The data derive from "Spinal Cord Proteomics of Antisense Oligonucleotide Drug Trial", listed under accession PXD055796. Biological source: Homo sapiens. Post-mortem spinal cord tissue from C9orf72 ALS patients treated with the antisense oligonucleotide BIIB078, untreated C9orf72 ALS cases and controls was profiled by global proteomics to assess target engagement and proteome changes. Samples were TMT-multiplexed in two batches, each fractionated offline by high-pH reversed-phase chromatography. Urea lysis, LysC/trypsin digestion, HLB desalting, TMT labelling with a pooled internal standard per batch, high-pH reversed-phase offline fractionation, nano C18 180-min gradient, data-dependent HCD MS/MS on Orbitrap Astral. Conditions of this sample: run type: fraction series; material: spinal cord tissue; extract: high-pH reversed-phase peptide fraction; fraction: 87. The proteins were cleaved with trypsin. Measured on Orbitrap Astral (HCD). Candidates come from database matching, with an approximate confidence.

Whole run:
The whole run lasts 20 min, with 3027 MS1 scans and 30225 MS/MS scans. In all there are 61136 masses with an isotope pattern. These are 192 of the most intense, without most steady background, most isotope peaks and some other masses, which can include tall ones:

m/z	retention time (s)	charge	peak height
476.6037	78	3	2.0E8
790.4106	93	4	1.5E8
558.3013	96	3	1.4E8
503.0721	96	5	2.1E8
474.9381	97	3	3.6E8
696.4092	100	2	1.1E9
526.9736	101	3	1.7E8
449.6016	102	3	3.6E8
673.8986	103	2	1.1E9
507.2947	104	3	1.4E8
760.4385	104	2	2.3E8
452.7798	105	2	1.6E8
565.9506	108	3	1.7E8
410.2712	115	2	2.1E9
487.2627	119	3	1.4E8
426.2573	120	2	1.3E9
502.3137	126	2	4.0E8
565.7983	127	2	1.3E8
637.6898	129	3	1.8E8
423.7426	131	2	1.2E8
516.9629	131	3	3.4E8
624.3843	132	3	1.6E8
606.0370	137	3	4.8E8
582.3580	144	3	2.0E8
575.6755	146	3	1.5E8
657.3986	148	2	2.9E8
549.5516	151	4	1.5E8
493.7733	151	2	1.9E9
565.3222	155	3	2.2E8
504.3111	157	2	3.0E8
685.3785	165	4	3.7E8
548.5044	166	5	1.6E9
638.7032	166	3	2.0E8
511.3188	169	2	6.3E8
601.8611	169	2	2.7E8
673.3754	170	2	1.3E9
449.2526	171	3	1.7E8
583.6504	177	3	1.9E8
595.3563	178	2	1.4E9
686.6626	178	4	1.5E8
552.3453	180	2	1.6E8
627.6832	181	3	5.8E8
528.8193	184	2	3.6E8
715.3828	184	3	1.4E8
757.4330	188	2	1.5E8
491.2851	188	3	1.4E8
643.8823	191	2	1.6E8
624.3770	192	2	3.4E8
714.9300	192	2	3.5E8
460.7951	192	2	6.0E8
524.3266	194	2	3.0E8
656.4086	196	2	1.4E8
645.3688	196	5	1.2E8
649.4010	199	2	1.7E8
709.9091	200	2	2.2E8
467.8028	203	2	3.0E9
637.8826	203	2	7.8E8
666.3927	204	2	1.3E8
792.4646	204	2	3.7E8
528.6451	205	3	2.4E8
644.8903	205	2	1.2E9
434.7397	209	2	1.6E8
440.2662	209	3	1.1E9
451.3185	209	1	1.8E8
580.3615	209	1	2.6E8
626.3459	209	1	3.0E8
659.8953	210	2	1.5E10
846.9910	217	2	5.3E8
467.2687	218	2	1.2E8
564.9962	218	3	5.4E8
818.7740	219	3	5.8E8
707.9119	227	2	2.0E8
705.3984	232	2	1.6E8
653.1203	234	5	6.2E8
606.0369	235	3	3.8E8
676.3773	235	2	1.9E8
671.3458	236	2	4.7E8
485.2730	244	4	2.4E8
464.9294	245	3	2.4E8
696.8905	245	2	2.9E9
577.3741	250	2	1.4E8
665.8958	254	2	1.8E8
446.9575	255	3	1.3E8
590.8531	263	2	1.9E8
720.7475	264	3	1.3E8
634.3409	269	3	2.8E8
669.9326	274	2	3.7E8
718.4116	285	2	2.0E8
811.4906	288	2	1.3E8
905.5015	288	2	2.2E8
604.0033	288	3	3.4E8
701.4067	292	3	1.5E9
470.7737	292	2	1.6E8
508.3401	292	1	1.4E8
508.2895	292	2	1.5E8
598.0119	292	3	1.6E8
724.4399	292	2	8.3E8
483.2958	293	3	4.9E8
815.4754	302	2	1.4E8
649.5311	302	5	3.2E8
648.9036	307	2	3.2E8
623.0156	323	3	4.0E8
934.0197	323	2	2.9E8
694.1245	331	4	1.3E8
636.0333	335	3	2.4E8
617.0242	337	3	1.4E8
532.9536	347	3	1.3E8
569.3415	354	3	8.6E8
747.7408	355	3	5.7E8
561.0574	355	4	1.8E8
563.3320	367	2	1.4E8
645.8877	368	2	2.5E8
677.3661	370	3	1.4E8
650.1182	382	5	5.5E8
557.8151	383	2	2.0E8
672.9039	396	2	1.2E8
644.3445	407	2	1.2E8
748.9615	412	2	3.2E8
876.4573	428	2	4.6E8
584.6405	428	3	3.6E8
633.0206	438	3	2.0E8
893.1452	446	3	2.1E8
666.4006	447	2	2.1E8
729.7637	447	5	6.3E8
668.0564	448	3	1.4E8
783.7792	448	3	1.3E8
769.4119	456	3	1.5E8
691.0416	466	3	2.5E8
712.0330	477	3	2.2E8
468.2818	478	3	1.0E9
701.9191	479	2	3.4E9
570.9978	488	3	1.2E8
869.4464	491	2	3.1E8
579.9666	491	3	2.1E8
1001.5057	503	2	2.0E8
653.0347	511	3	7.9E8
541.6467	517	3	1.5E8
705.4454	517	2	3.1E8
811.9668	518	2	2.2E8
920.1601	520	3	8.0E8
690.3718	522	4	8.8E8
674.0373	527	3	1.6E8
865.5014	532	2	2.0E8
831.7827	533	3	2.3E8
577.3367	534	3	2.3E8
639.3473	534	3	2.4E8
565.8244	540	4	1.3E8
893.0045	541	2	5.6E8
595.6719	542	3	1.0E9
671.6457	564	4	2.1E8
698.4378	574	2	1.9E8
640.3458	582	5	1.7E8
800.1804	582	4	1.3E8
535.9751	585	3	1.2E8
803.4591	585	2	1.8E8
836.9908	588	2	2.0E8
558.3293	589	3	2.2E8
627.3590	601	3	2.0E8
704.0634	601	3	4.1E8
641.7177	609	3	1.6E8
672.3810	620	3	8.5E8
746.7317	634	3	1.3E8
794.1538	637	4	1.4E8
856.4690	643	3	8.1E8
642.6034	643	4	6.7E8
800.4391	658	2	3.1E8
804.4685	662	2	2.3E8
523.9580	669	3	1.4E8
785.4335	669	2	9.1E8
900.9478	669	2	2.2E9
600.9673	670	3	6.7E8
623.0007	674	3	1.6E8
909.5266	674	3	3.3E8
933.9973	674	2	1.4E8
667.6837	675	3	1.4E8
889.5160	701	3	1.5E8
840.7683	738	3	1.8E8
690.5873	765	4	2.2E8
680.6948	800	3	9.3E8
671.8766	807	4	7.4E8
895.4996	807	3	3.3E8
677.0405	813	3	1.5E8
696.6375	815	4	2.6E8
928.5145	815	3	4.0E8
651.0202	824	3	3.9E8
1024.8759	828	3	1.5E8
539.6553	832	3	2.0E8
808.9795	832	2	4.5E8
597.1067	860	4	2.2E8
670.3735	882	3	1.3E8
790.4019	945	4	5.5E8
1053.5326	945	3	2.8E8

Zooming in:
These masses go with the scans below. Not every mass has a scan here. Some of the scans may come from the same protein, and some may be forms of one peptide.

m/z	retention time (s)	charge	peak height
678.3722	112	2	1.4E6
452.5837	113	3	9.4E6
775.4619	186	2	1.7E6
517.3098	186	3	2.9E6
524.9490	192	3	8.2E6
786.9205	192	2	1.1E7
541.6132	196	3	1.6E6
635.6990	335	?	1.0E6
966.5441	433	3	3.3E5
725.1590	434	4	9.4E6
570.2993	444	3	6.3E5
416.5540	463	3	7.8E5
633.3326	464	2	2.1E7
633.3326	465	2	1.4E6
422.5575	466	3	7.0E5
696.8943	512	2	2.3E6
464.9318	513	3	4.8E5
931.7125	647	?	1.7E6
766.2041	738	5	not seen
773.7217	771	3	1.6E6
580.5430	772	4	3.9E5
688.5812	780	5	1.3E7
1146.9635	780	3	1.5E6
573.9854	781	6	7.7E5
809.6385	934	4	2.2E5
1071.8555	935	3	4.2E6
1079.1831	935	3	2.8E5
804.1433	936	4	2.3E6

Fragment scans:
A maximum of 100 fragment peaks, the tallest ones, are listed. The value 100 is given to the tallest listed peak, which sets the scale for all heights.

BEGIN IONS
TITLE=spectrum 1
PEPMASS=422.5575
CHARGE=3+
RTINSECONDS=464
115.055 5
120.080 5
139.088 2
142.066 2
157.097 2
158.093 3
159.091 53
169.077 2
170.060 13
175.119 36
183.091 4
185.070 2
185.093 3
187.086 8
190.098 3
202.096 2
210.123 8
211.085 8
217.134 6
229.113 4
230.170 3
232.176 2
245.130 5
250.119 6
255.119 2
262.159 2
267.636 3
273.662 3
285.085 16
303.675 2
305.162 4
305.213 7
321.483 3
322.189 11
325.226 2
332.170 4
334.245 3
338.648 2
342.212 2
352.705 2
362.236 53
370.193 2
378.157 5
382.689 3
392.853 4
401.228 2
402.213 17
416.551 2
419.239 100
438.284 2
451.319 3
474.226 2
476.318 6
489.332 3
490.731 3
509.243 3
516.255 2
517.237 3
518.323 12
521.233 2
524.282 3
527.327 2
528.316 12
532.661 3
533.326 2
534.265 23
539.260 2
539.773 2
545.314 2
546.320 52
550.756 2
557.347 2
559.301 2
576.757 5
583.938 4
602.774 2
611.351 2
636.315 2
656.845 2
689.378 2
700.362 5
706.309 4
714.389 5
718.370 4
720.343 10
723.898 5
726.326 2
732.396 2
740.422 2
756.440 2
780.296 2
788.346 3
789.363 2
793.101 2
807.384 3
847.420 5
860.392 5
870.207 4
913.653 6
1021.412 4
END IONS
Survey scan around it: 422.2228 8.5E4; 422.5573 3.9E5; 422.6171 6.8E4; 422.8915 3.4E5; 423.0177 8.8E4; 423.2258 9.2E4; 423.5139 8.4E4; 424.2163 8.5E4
Interpretation: [TMTpro]-GPSWDPFR, almost certain
Ion assignments: immonium F 120.08, internal PS-CO 157.10, y1-NH3+ 158.09, immonium W 159.09, y1+ 175.12, internal PS 185.09, y3++ 210.12, y4++ 267.64, y2-NH3+ 305.16, cleaved tag 305.21, y2+ 322.19, a1+ 334.25, b1+ 362.24, y3-H2O+ 401.23, y3-NH3+ 402.21, p-H2O+++ 416.55, y3+ 419.24, y4-H2O+ 516.26, y4-NH3+ 517.24, a3+ 518.32, b3-H2O+ 528.32, y4+ 534.27, b3+ 546.32, b4-H2O+ 714.39, y5+ 720.34, b4+ 732.40, y6-H2O+ 789.36, y6+ 807.38, b5+ 847.42

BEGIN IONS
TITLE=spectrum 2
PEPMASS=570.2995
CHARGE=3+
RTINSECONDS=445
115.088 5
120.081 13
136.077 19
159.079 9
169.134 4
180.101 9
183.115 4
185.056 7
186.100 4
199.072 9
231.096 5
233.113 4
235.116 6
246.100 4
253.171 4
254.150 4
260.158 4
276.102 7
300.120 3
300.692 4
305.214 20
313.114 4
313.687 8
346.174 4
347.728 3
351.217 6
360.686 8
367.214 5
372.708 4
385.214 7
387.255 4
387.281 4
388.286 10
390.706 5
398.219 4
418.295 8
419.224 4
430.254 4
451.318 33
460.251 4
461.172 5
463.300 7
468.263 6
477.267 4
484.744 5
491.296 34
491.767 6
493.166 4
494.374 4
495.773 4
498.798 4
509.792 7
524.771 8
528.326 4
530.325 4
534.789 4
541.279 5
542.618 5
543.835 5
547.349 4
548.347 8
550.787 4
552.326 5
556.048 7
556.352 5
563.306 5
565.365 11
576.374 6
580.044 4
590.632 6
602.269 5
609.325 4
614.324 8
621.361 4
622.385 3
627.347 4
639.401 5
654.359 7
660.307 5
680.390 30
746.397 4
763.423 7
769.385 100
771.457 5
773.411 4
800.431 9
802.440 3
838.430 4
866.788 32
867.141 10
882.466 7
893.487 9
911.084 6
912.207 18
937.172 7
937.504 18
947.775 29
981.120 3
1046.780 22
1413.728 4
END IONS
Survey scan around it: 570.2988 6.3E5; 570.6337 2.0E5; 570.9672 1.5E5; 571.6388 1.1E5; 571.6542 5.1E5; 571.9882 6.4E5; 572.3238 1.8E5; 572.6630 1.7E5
Interpretation: [TMTpro]-WYDLM[Oxidation]DNK[TMTpro], almost certain
Ion assignments: immonium Y 136.08, cleaved tag 305.21, y1+ 451.32, a1+ 463.30, b1+ 491.30, y2-H2O+ 547.35, y2+ 565.37, b2+ 654.36, y3+ 680.39, y4-CH4SO+ 763.42, b3+ 769.39, b4+ 882.47

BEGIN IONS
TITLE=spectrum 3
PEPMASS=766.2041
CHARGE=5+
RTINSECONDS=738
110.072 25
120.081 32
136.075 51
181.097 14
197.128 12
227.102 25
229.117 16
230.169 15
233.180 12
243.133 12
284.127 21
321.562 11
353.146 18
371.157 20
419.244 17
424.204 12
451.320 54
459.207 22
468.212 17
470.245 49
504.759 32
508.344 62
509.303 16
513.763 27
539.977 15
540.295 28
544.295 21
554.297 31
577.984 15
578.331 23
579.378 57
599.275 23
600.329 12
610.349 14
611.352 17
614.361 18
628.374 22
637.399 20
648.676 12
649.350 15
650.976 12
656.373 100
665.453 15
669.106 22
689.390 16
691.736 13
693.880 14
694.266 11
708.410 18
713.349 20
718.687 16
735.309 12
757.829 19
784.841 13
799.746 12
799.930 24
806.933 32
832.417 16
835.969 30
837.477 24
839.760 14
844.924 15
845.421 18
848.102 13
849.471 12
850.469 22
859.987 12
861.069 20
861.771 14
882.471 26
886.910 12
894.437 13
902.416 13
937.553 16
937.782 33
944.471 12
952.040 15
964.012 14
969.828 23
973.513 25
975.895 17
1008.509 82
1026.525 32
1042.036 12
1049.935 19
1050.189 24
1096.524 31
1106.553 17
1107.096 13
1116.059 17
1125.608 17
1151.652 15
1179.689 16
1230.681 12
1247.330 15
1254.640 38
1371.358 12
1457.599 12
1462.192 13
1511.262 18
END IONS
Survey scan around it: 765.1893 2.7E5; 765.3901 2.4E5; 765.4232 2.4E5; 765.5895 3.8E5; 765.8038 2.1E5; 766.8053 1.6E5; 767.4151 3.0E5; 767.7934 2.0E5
Interpretation: [TMTpro]-FSAVQVLEHPWVNDDGLPENEHQLSVAGK[TMTpro] with an M+3 precursor, highly likely
Ion assignments: immonium H 110.07, immonium F 120.08, y1+ 451.32, y2+ 508.34, y3+ 579.38, b3+ 610.35, b3+ 13C 611.35, y10++ 693.88, b11++ 799.93, y12++ 806.93, b5+ 837.48, b12++ 849.47, b14++ 964.01, b17++ 1106.55

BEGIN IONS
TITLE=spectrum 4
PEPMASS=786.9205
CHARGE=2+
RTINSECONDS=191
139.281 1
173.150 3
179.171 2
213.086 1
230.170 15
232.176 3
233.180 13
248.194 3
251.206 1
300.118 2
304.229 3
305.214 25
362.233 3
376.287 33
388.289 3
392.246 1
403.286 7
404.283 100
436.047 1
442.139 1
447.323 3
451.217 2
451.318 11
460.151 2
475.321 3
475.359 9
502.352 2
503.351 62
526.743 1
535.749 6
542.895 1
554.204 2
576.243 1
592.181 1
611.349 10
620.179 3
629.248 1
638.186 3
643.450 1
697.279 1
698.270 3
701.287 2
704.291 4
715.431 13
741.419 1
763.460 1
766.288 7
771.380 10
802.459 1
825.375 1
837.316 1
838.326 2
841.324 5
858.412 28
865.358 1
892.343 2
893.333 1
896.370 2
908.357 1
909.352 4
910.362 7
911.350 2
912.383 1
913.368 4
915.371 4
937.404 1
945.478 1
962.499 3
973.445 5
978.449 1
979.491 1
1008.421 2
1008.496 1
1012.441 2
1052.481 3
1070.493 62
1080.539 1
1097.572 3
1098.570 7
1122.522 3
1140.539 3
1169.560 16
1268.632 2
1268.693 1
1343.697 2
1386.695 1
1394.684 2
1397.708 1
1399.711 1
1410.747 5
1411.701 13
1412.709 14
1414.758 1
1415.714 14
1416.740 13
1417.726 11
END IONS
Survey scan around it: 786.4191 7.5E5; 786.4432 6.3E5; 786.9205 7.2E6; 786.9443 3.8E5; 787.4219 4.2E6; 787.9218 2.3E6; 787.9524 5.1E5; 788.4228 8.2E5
Interpretation: [TMTpro]-VVPDSC[Carbamidomethyl]C[Carbamidomethyl]K[TMTpro], almost certain
Ion assignments: internal PD 213.09, internal PDS 300.12, cleaved tag 305.21, a1+ 376.29, b1+ 404.28, y1+ 451.32, internal PDSC[Carbamidomethyl] 460.15, a2+ 475.36, b2+ 503.35, y6-H2O++ 526.74, y6++ 535.75, y2+ 611.35, internal PDSC[Carbamidomethyl]C[Carbamidomethyl] 620.18, b4+ 715.43, y3+ 771.38, b5+ 802.46, y4+ 858.41, b6+ 962.50, y5+ 973.45, y6-H2O+ 1052.48, y6+ 1070.49, b7+ 1122.52, y7+ 1169.56

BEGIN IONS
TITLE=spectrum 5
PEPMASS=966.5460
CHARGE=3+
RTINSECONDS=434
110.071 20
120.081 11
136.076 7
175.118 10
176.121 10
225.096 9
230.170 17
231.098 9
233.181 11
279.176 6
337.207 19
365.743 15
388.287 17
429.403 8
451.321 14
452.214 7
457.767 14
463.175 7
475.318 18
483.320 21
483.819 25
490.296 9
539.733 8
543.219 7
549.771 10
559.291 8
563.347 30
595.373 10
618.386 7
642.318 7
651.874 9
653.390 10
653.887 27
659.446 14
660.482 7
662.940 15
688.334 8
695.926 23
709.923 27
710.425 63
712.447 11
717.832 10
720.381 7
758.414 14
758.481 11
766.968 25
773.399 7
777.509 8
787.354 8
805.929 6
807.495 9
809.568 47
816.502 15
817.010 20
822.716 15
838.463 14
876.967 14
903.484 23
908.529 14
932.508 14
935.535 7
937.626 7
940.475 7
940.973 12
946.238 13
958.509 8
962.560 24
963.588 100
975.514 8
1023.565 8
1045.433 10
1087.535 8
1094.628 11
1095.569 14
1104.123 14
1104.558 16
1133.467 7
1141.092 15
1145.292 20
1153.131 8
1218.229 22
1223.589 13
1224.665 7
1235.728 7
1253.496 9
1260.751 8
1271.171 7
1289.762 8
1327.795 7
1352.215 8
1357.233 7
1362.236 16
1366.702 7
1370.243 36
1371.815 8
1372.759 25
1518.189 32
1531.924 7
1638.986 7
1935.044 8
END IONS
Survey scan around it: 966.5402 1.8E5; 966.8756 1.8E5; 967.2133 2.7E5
Interpretation: [TMTpro]-DIK[TMTpro]PENLLVYEHQDGSK[TMTpro], highly likely
Ion assignments: immonium H 110.07, immonium Y 136.08, y1+ 451.32, b3++ 483.32, b3++ 13C 483.82, y3+ 595.37, b6++ 653.39, b7++ 709.92, b9-NH3++ 807.50, y5+ 838.46, a3+ 937.63, y6-NH3+ 958.51, y6+ 975.51, y7-NH3+ 1087.54, b13++ 1094.63, y7+ 1104.56, y9+ 1366.70, b8+ 1531.92

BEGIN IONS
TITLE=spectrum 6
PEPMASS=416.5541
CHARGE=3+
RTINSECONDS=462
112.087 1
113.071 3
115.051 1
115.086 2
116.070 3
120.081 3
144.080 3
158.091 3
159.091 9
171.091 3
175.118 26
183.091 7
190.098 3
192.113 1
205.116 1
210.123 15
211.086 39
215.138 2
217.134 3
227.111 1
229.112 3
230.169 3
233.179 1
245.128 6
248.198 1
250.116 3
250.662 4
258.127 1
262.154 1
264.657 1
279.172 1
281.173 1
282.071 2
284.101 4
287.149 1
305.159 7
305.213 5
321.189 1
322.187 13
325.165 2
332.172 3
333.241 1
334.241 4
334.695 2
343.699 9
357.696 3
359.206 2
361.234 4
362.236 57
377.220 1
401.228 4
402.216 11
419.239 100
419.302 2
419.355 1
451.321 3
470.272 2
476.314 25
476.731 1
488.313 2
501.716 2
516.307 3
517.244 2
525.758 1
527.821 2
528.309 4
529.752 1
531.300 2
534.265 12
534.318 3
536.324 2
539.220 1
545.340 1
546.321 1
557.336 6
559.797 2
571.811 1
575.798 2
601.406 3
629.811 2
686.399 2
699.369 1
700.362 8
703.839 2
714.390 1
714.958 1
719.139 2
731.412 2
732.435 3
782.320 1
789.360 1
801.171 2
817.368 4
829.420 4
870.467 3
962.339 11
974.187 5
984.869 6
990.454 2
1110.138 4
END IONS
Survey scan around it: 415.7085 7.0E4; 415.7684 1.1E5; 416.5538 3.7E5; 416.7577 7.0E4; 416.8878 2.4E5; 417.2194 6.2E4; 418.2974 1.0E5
Against scan 1, this peptide measures about 18.01 Da lighter. Shared peaks include that scan's b1+, y1+, y2+, y3+, y3++ and y4+. Shifted by that mass: that scan's b3+ to 528.31, b4+ to 714.39, b5+ to 829.42, y6+ to 789.36.
Interpretation: [TMTpro]-GPS[Dehydrated]WDPFR, highly likely
Ion assignments: immonium R-NH3 112.09, immonium F 120.08, y1-NH3+ 158.09, immonium W 159.09, y1+ 175.12, y3++ 210.12, internal PF-CO 217.13, internal PF 245.13, y2-NH3+ 305.16, cleaved tag 305.21, y2+ 322.19, a1+ 334.24, b1+ 362.24, y3-H2O+ 401.23, y3-NH3+ 402.22, y3+ 419.24, y4-NH3+ 517.24, b3+ 528.31, y4+ 534.27, b4+ 714.39, y6+ 789.36, b5+ 829.42

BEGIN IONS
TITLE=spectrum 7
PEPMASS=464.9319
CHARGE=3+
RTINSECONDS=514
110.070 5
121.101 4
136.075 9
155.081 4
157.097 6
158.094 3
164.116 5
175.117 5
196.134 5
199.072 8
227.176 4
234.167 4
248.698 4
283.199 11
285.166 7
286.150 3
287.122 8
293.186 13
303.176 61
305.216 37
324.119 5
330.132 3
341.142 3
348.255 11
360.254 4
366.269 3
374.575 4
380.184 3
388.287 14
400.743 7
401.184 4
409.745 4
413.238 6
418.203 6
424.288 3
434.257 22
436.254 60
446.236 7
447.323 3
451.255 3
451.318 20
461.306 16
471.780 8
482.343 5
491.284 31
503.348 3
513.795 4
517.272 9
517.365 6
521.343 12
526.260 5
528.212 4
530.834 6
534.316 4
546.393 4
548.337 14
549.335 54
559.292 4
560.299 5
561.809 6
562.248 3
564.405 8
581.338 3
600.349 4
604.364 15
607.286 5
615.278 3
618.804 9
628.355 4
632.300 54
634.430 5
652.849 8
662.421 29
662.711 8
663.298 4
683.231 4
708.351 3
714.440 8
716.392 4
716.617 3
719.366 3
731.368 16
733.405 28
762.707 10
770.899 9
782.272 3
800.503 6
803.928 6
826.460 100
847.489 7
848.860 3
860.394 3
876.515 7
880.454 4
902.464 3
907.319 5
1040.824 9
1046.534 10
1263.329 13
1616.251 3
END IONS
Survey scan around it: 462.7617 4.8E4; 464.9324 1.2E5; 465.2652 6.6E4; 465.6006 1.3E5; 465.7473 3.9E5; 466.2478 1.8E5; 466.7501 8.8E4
Interpretation: [TMTpro]-MLLVDVDQR, almost certain
Ion assignments: y1-NH3+ 158.09, y1+ 175.12, y2-H2O+ 285.17, y2-NH3+ 286.15, y2+ 303.18, cleaved tag 305.22, y3+ 418.20, b1+ 436.25, y4+ 517.27, a2+ 521.34, b2+ 549.34, y5+ 632.30, a3+ 634.43, b3+ 662.42, y6+ 731.37, b5+ 876.52

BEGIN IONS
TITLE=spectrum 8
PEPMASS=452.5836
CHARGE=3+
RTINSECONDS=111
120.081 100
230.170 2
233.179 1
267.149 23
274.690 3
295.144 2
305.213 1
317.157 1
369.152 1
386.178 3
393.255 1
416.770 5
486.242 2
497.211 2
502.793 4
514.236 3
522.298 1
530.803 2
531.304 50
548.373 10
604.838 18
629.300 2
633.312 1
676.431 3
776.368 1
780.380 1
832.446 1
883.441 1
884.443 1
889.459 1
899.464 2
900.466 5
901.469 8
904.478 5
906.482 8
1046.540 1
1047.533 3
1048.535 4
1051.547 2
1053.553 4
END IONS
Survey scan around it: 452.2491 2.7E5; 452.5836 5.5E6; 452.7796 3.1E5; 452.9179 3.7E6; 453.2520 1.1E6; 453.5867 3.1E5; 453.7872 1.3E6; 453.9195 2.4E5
Interpretation: FFGGDRGAPK[TMTpro], almost certain
Ion assignments: immonium F 120.08, a2+ 267.15, y2++ 274.69, b2+ 295.14, cleaved tag 305.21, internal GGDR 386.18, y5++ 416.77, y7++ 502.79, y8-H2O++ 522.30, y8++ 531.30, y2+ 548.37, y9++ 604.84, y4+ 676.43

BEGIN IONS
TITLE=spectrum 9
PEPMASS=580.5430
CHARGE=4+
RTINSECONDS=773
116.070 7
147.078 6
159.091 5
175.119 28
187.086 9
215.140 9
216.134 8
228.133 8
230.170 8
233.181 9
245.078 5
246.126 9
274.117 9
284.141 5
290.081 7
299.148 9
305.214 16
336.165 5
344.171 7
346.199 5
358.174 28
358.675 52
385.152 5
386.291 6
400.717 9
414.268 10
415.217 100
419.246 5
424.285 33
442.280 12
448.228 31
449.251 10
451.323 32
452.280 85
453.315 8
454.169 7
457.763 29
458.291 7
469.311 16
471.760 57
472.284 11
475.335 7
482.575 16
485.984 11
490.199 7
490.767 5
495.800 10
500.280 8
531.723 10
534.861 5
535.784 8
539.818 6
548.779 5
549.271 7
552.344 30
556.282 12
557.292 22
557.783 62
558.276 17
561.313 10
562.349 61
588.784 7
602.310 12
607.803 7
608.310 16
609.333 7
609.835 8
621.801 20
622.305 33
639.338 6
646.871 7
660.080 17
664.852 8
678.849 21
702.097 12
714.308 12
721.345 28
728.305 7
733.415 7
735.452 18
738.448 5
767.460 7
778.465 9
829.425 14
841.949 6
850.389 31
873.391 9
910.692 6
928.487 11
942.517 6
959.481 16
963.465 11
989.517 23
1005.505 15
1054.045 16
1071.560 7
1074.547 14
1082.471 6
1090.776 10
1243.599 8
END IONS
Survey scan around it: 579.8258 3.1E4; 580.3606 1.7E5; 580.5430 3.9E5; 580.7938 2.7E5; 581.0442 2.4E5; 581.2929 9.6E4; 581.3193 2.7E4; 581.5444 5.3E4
Interpretation: [TMTpro]-HC[Carbamidomethyl]NLLGDELLEC[Carbamidomethyl]LSWR, almost certain
Ion assignments: immonium W 159.09, y1+ 175.12, cleaved tag 305.21, y2-NH3+ 344.17, b3++ 358.68, b4++ 415.22, b1+ 442.28, y3+ 448.23, b5++ 471.76, internal EC[Carbamidomethyl]LS 490.20, b6++ 500.28, b7-H2O++ 548.78, b7-NH3++ 549.27, b7++ 557.78, y4+ 561.31, b2+ 602.31, b8++ 622.31, b9++ 678.85, y5+ 721.35, b4+ 829.43, y6+ 850.39, b5+ 942.52, y7+ 963.47, b8+ 1243.60

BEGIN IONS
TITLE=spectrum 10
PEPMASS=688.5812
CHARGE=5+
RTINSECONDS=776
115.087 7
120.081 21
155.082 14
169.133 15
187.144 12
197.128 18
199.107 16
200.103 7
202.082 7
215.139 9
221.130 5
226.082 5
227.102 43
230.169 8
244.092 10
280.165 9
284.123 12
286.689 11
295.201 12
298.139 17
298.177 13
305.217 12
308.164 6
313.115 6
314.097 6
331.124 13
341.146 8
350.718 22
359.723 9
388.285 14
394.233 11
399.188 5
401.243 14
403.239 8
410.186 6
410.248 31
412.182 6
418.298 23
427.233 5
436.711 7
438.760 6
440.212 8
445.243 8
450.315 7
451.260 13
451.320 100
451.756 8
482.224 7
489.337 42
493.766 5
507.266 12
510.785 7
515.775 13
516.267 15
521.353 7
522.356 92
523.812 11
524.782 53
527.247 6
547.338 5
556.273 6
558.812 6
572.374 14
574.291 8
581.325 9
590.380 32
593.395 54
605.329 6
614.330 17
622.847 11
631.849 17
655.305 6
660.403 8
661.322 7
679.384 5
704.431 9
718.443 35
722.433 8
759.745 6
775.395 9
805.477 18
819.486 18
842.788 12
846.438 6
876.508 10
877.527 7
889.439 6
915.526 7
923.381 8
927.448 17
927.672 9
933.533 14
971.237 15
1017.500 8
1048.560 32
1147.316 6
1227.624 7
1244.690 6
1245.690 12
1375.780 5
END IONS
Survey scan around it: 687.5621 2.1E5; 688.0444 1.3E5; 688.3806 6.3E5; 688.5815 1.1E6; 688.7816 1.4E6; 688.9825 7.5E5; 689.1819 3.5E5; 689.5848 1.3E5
Interpretation: [TMTpro]-LATQSNEITIPVTFESRAQ[Deamidated]LGGPEAAK[TMTpro] with an M+1 precursor, more likely than not; or [TMTpro]-LATQSNEITIPVTFESRAQLGGPEAAK[TMTpro] with an M+2 precursor, less likely
Ion assignments, taking the likeliest candidate: immonium F 120.08, internal GP 155.08, internal PV-CO 169.13, internal IT-CO 187.14, internal PV 197.13, internal PE-CO 199.11, internal SN 202.08, internal IT 215.14, internal NE-H2O 226.08, internal PE 227.10, internal NE 244.09, internal PVT-H2O 280.17, internal GPE 284.12, internal PEA 298.14, internal PVT 298.18, cleaved tag 305.22, internal SNE-H2O 313.12, internal SNE 331.12, internal GGPE 341.15, y5-H2O++ 401.24, y5++ 410.25, b1+ 418.30, y6++ 438.76, internal PVTF 445.24, y1+ 451.32, b2+ 489.34, y2+ 522.36, y8++ 523.81, b3-H2O+ 572.37, internal PVTFE 574.29, b3+ 590.38, y3+ 593.40, internal PVTFES 661.32, y4-H2O+ 704.43, b4+ 718.44, y4+ 722.43, y19+++ 759.75, b5+ 805.48, y5+ 819.49, y6+ 876.51, y7-H2O+ 915.53, y7+ 933.53, b7+ 1048.56, b9-H2O+ 1244.69, b9-H2O+ 13C 1245.69, b10+ 1375.78

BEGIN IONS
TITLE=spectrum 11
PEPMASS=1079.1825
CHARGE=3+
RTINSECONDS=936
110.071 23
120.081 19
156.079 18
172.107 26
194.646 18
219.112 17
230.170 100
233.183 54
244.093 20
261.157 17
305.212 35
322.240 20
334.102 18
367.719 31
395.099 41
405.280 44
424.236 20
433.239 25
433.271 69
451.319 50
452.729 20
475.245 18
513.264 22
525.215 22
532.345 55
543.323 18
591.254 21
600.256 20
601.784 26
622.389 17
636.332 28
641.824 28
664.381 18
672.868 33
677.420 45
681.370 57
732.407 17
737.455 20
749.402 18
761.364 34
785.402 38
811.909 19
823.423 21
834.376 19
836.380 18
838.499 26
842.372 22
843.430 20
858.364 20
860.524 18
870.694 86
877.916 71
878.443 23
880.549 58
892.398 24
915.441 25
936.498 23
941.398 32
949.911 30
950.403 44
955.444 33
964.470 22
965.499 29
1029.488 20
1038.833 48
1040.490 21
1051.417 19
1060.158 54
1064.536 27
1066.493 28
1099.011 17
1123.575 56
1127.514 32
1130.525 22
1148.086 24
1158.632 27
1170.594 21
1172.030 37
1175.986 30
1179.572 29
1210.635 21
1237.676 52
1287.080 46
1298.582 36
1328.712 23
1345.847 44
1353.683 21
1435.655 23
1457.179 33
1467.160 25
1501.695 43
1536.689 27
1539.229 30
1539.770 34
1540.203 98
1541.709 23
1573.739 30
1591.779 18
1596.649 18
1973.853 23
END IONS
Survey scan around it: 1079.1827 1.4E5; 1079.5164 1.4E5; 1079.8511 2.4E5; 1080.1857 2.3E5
Interpretation: [TMTpro]-QVMC[Carbamidomethyl]LQDFFGDDDIFIAC[Carbamidomethyl]GPEK[TMTpro] and a sodium ion in place of a proton (+21.982 Da), position not fixed by the fragments, highly likely
Ion assignments: immonium F 120.08, cleaved tag 305.21, y4++ 367.72, a1+ 405.28, b1+ 433.27, y1+ 451.32, b2+ 532.35, y3+ 677.42, b4+ 823.42, b5+ 936.50, y14++ 955.44, y6+ 965.50, b6+ 1064.54, b7+ 1179.57, y19++ 1287.08, y11-NH3+ 1573.74

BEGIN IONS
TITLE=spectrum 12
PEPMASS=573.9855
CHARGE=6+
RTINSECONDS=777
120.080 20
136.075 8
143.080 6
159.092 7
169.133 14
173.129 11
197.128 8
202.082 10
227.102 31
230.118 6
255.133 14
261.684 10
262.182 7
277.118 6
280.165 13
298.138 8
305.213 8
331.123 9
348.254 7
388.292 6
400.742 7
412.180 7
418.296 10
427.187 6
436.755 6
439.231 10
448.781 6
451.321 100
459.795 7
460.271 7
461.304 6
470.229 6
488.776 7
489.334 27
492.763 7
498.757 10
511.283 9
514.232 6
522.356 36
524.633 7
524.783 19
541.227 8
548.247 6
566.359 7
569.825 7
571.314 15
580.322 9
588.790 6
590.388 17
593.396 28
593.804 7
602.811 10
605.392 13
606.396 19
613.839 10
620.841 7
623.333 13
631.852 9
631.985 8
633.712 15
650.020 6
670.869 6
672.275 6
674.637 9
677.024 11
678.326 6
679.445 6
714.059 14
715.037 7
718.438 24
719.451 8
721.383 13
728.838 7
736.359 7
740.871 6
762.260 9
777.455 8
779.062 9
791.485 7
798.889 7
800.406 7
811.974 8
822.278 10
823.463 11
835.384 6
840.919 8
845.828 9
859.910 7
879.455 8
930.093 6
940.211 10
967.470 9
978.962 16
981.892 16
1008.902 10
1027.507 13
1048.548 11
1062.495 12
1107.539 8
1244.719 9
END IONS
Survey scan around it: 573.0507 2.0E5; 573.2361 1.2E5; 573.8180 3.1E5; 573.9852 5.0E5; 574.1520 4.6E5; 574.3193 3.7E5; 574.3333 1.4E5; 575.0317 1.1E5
Interpretation: [TMTpro]-LATQSNEITIPVTFESRAQ[Deamidated]LGGPEAAK[TMTpro] with an M+1 precursor, more likely than not; or [TMTpro]-LATQSNEITIPVTFESRAQLGGPEAAK[TMTpro] with an M+2 precursor, less likely
Ion assignments, taking the likeliest candidate: immonium F 120.08, y2++ 261.68, internal PEA 298.14, cleaved tag 305.21, internal SNE 331.12, b1+ 418.30, y1+ 451.32, b2+ 489.33, y2+ 522.36, b3+ 590.39, y3+ 593.40, b4+ 718.44, b7+ 1048.55

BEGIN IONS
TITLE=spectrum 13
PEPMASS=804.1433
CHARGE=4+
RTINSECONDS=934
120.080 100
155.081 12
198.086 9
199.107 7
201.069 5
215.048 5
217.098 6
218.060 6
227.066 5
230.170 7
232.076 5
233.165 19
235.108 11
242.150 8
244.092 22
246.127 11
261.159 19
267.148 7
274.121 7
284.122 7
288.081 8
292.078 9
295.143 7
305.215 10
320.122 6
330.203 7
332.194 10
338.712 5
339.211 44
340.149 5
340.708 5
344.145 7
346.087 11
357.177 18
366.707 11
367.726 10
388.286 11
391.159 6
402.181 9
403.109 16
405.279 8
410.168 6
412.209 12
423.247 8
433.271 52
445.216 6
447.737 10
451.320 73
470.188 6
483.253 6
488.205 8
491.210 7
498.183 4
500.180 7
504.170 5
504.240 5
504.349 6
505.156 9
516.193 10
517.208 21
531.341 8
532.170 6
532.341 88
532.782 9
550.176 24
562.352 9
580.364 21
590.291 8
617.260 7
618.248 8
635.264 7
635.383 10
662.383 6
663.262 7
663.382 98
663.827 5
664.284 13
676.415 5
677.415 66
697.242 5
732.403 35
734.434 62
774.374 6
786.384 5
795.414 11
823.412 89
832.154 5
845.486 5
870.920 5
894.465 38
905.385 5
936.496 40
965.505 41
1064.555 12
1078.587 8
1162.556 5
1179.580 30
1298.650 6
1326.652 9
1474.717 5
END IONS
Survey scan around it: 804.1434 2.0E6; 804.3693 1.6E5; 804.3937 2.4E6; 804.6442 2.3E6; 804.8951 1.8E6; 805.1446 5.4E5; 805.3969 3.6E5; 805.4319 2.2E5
Relative to scan 11, the neutral mass is about 21.98 Da lighter. Recurring here: that scan's b4+, b5+, b6+, b7+, y1+, y3+, y4++ and y6+.
Interpretation: [TMTpro]-QVMC[Carbamidomethyl]LQDFFGDDDIFIAC[Carbamidomethyl]GPEK[TMTpro], almost certain
Ion assignments: immonium F 120.08, internal GP 155.08, internal C[Carbamidomethyl]G 218.06, internal AC[Carbamidomethyl] 232.08, internal IF-CO 233.17, internal LQ 242.15, internal QD 244.09, internal C[Carbamidomethyl]L-CO 246.13, internal IF 261.16, internal FF-CO 267.15, internal C[Carbamidomethyl]L 274.12, internal GPE 284.12, internal GDD 288.08, internal MC[Carbamidomethyl] 292.08, internal FF 295.14, cleaved tag 305.22, internal FGD 320.12, y3-H2O++ 330.20, y3++ 339.21, internal DDI 344.15, internal DDD 346.09, internal LQD 357.18, y4++ 367.73, internal QDF 391.16, internal C[Carbamidomethyl]LQ 402.18, internal GDDD 403.11, a1+ 405.28, internal DFF 410.17, b1+ 433.27, y5++ 447.74, y1+ 451.32, y6++ 483.25, internal DDIF 491.21, a2+ 504.35, internal C[Carbamidomethyl]LQD 517.21, b2+ 532.34, y2-H2O+ 562.35, y2+ 580.36, a3+ 635.38, b3+ 663.38, y3+ 677.42, y4+ 734.43, a4+ 795.41, b4+ 823.41, y13++ 870.92, y5+ 894.47, b5+ 936.50, y6+ 965.51, b6+ 1064.56, y7+ 1078.59, b7-NH3+ 1162.56, b7+ 1179.58, a8+ 1298.65, b8+ 1326.65

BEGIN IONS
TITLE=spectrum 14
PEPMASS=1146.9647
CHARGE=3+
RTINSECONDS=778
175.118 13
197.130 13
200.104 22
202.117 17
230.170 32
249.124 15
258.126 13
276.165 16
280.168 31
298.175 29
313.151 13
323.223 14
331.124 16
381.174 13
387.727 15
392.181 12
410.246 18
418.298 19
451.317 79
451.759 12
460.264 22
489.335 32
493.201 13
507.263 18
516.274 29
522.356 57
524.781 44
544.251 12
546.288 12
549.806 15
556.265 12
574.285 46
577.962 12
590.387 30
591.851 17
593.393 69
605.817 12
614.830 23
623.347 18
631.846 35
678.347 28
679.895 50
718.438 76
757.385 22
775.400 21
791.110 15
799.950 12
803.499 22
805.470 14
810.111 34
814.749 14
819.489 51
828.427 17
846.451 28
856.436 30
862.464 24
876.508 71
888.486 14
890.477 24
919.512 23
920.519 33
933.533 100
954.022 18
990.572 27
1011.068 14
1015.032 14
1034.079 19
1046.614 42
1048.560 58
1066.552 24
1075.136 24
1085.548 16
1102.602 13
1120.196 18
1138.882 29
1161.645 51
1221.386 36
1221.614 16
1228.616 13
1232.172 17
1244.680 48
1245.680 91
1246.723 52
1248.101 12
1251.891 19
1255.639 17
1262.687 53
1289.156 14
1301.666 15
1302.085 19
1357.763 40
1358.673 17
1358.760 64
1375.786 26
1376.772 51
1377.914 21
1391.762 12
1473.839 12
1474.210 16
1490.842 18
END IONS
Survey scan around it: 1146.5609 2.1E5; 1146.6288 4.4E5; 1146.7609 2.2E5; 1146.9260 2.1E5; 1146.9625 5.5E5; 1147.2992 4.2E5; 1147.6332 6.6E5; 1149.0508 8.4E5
Interpretation: [TMTpro]-LATQSNEITIPVTFESRAQ[Deamidated]LGGPEAAK[TMTpro] with an M+1 precursor, about even; or [TMTpro]-LATQSNEITIPVTFESRAQLGGPEAAK[TMTpro] with an M+2 precursor, about even
Ion assignments, taking the likeliest candidate: internal PV 197.13, internal TF 249.12, internal PVT 298.18, internal SNE 331.12, y5++ 410.25, b1+ 418.30, y1+ 451.32, b2+ 489.34, y2+ 522.36, internal PVTFE 574.29, b3+ 590.39, y3+ 593.39, b4+ 718.44, b5+ 805.47, y5+ 819.49, y6+ 876.51, b6+ 919.51, b6+ 13C 920.52, y7+ 933.53, y8+ 1046.61, b7+ 1048.56, b8+ 1161.65, b9-H2O+ 1244.68, b9-NH3+ 1245.68, b9+ 1262.69, b22-NH3++ 1301.67, b10-H2O+ 1357.76, b10-NH3+ 1358.76, b10+ 1375.79

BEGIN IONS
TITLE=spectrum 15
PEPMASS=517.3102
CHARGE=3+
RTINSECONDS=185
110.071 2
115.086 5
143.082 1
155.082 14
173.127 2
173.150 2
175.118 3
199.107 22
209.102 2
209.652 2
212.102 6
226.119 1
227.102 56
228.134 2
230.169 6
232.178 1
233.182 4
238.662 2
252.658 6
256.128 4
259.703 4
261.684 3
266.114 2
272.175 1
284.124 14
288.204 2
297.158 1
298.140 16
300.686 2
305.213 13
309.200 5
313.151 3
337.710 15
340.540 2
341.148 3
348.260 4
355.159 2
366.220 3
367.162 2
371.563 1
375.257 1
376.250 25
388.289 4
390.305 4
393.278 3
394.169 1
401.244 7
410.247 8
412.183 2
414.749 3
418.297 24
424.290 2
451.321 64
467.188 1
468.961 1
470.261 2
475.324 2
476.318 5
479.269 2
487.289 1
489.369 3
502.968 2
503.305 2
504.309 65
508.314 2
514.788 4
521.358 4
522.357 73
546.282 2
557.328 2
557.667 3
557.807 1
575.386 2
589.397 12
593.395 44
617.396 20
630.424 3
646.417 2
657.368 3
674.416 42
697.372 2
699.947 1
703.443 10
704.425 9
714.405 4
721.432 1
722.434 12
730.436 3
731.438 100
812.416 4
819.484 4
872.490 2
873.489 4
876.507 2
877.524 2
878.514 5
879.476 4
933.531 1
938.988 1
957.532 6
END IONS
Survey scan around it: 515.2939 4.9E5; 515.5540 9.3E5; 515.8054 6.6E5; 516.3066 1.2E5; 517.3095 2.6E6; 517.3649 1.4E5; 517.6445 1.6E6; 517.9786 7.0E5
Interpretation: [TMTpro]-AQLGGPEAAK[TMTpro], almost certain
Ion assignments: internal AA-CO 115.09, internal AA 143.08, internal GP 155.08, internal PE-CO 199.11, internal GGP 212.10, internal PE 227.10, internal LGG 228.13, y2++ 261.68, internal GPE-H2O 266.11, internal GPE 284.12, internal PEA 298.14, cleaved tag 305.21, internal GGPE 341.15, a1+ 348.26, internal GPEA 355.16, b1+ 376.25, y5-H2O++ 401.24, y5++ 410.25, y1+ 451.32, a2+ 476.32, b2-NH3+ 487.29, b2+ 504.31, y2+ 522.36, y3-H2O+ 575.39, a3+ 589.40, y3+ 593.40, b3+ 617.40, a4+ 646.42, b4+ 674.42, a5+ 703.44, y4-H2O+ 704.43, b5-NH3+ 714.41, y4+ 722.43, b5+ 731.44, y5+ 819.48, y6+ 876.51, y7+ 933.53, b7+ 957.53

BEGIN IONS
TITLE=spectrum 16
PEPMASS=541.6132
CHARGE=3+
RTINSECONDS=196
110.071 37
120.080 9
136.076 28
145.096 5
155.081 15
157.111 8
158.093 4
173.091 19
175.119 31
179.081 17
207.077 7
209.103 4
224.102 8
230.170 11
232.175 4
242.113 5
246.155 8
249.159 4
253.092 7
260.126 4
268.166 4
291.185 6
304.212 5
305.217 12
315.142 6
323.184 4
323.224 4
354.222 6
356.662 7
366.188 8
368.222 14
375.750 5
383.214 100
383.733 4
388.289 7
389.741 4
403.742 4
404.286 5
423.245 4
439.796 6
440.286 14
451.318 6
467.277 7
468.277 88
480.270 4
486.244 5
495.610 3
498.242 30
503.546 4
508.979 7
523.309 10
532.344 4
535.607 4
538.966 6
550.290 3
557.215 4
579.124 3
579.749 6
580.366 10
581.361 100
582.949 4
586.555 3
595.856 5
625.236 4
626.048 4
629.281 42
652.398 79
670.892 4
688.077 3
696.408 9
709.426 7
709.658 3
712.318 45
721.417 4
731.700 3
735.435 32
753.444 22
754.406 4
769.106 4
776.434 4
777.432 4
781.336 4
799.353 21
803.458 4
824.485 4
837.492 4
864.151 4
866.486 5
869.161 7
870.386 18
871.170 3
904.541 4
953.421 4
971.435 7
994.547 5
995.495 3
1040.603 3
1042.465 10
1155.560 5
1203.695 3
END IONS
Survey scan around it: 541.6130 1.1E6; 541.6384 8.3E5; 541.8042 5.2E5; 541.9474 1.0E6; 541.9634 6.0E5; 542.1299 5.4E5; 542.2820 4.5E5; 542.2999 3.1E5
Interpretation: [TMTpro]-YLATAST[Dehydrated]MDHAR, highly likely
Ion assignments: immonium H 110.07, immonium Y 136.08, internal AT-CO 145.10, internal AT-H2O 155.08, y1-NH3+ 158.09, internal AT 173.09, y1+ 175.12, internal HA 209.10, internal AST[Dehydrated]-H2O 224.10, internal AST[Dehydrated] 242.11, y2+ 246.16, internal DH 253.09, y5++ 315.14, y6++ 356.66, y3-NH3+ 366.19, y3+ 383.21, a1+ 440.29, b1+ 468.28, y4+ 498.24, p-H2O+++ 535.61, b2+ 581.36, y5+ 629.28, b3+ 652.40, y6+ 712.32, b4-H2O+ 735.44, b4+ 753.44, y7-H2O+ 781.34, y7+ 799.35, b5+ 824.49, y8+ 870.39, y9-H2O+ 953.42, y9+ 971.44, b7+ 994.55, y10+ 1042.47, y11+ 1155.56

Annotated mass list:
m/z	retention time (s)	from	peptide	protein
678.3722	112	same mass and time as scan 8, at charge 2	FFGGDRGAPK[TMTpro]	MBP
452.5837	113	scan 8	FFGGDRGAPK[TMTpro]	MBP
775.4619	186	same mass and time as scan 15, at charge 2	[TMTpro]-AQLGGPEAAK[TMTpro]	HSPB1
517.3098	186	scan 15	[TMTpro]-AQLGGPEAAK[TMTpro]	HSPB1
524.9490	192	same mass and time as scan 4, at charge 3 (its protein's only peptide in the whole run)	[TMTpro]-VVPDSC[Carbamidomethyl]C[Carbamidomethyl]K[TMTpro]	CD151 (rests on one peptide)
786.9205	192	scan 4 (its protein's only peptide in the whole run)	[TMTpro]-VVPDSC[Carbamidomethyl]C[Carbamidomethyl]K[TMTpro]	CD151 (rests on one peptide)
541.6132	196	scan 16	[TMTpro]-YLATAST[Dehydrated]MDHAR	MBP
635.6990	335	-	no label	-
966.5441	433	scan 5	[TMTpro]-DIK[TMTpro]PENLLVYEHQDGSK[TMTpro]	DCLK1
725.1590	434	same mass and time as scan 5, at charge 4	[TMTpro]-DIK[TMTpro]PENLLVYEHQDGSK[TMTpro]	DCLK1
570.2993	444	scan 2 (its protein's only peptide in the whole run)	[TMTpro]-WYDLM[Oxidation]DNK[TMTpro]	ESYT1 (rests on one peptide)
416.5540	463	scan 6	[TMTpro]-GPS[Dehydrated]WDPFR	HSPB1
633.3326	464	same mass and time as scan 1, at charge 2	[TMTpro]-GPSWDPFR	HSPB1
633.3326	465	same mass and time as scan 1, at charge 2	[TMTpro]-GPSWDPFR	HSPB1
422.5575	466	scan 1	[TMTpro]-GPSWDPFR	HSPB1
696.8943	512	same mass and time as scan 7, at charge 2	[TMTpro]-MLLVDVDQR	DCLK1
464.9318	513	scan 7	[TMTpro]-MLLVDVDQR	DCLK1
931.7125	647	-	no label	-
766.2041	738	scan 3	[TMTpro]-FSAVQVLEHPWVNDDGLPENEHQLSVAGK[TMTpro] with an M+3 precursor	DCLK1
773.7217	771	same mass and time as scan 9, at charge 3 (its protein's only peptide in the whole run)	[TMTpro]-HC[Carbamidomethyl]NLLGDELLEC[Carbamidomethyl]LSWR	RIMOC1 (rests on one peptide)
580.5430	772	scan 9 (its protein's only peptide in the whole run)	[TMTpro]-HC[Carbamidomethyl]NLLGDELLEC[Carbamidomethyl]LSWR	RIMOC1 (rests on one peptide)
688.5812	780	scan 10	[TMTpro]-LATQSNEITIPVTFESRAQ[Deamidated]LGGPEAAK[TMTpro] with an M+1 precursor (uncertain)	HSPB1
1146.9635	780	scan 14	[TMTpro]-LATQSNEITIPVTFESRAQ[Deamidated]LGGPEAAK[TMTpro] with an M+1 precursor (uncertain)	HSPB1
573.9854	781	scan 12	[TMTpro]-LATQSNEITIPVTFESRAQ[Deamidated]LGGPEAAK[TMTpro] with an M+1 precursor (uncertain)	HSPB1
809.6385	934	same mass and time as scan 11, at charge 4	[TMTpro]-QVMC[Carbamidomethyl]LQDFFGDDDIFIAC[Carbamidomethyl]GPEK[TMTpro] plus a sodium ion in place of a proton (+21.982 Da), site not determined	DCLK1
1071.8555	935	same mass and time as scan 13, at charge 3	[TMTpro]-QVMC[Carbamidomethyl]LQDFFGDDDIFIAC[Carbamidomethyl]GPEK[TMTpro]	DCLK1
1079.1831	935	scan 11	[TMTpro]-QVMC[Carbamidomethyl]LQDFFGDDDIFIAC[Carbamidomethyl]GPEK[TMTpro], carrying a sodium ion in place of a proton (+21.982 Da) at an undetermined site	DCLK1
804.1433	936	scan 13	[TMTpro]-QVMC[Carbamidomethyl]LQDFFGDDDIFIAC[Carbamidomethyl]GPEK[TMTpro]	DCLK1

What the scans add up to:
- Scans 1, 6, 10, 12, 14 and 15: 3 peptides of Heat shock protein beta-1 (HSPB1, P04792). These scans cover residues 13-20 and 172-198 of its 205 residues.
- Scans 3, 5, 7, 11 and 13: 4 peptides of Serine/threonine-protein kinase DCLK1 (DCLK1, O15075). These scans cover residues 241-262, 511-527 and 627-664 of its 740 residues.
- Scans 8 and 16: 2 peptides of Myelin basic protein (MBP, P02686). These scans cover residues 148-159 and 178-187 of its 304 residues.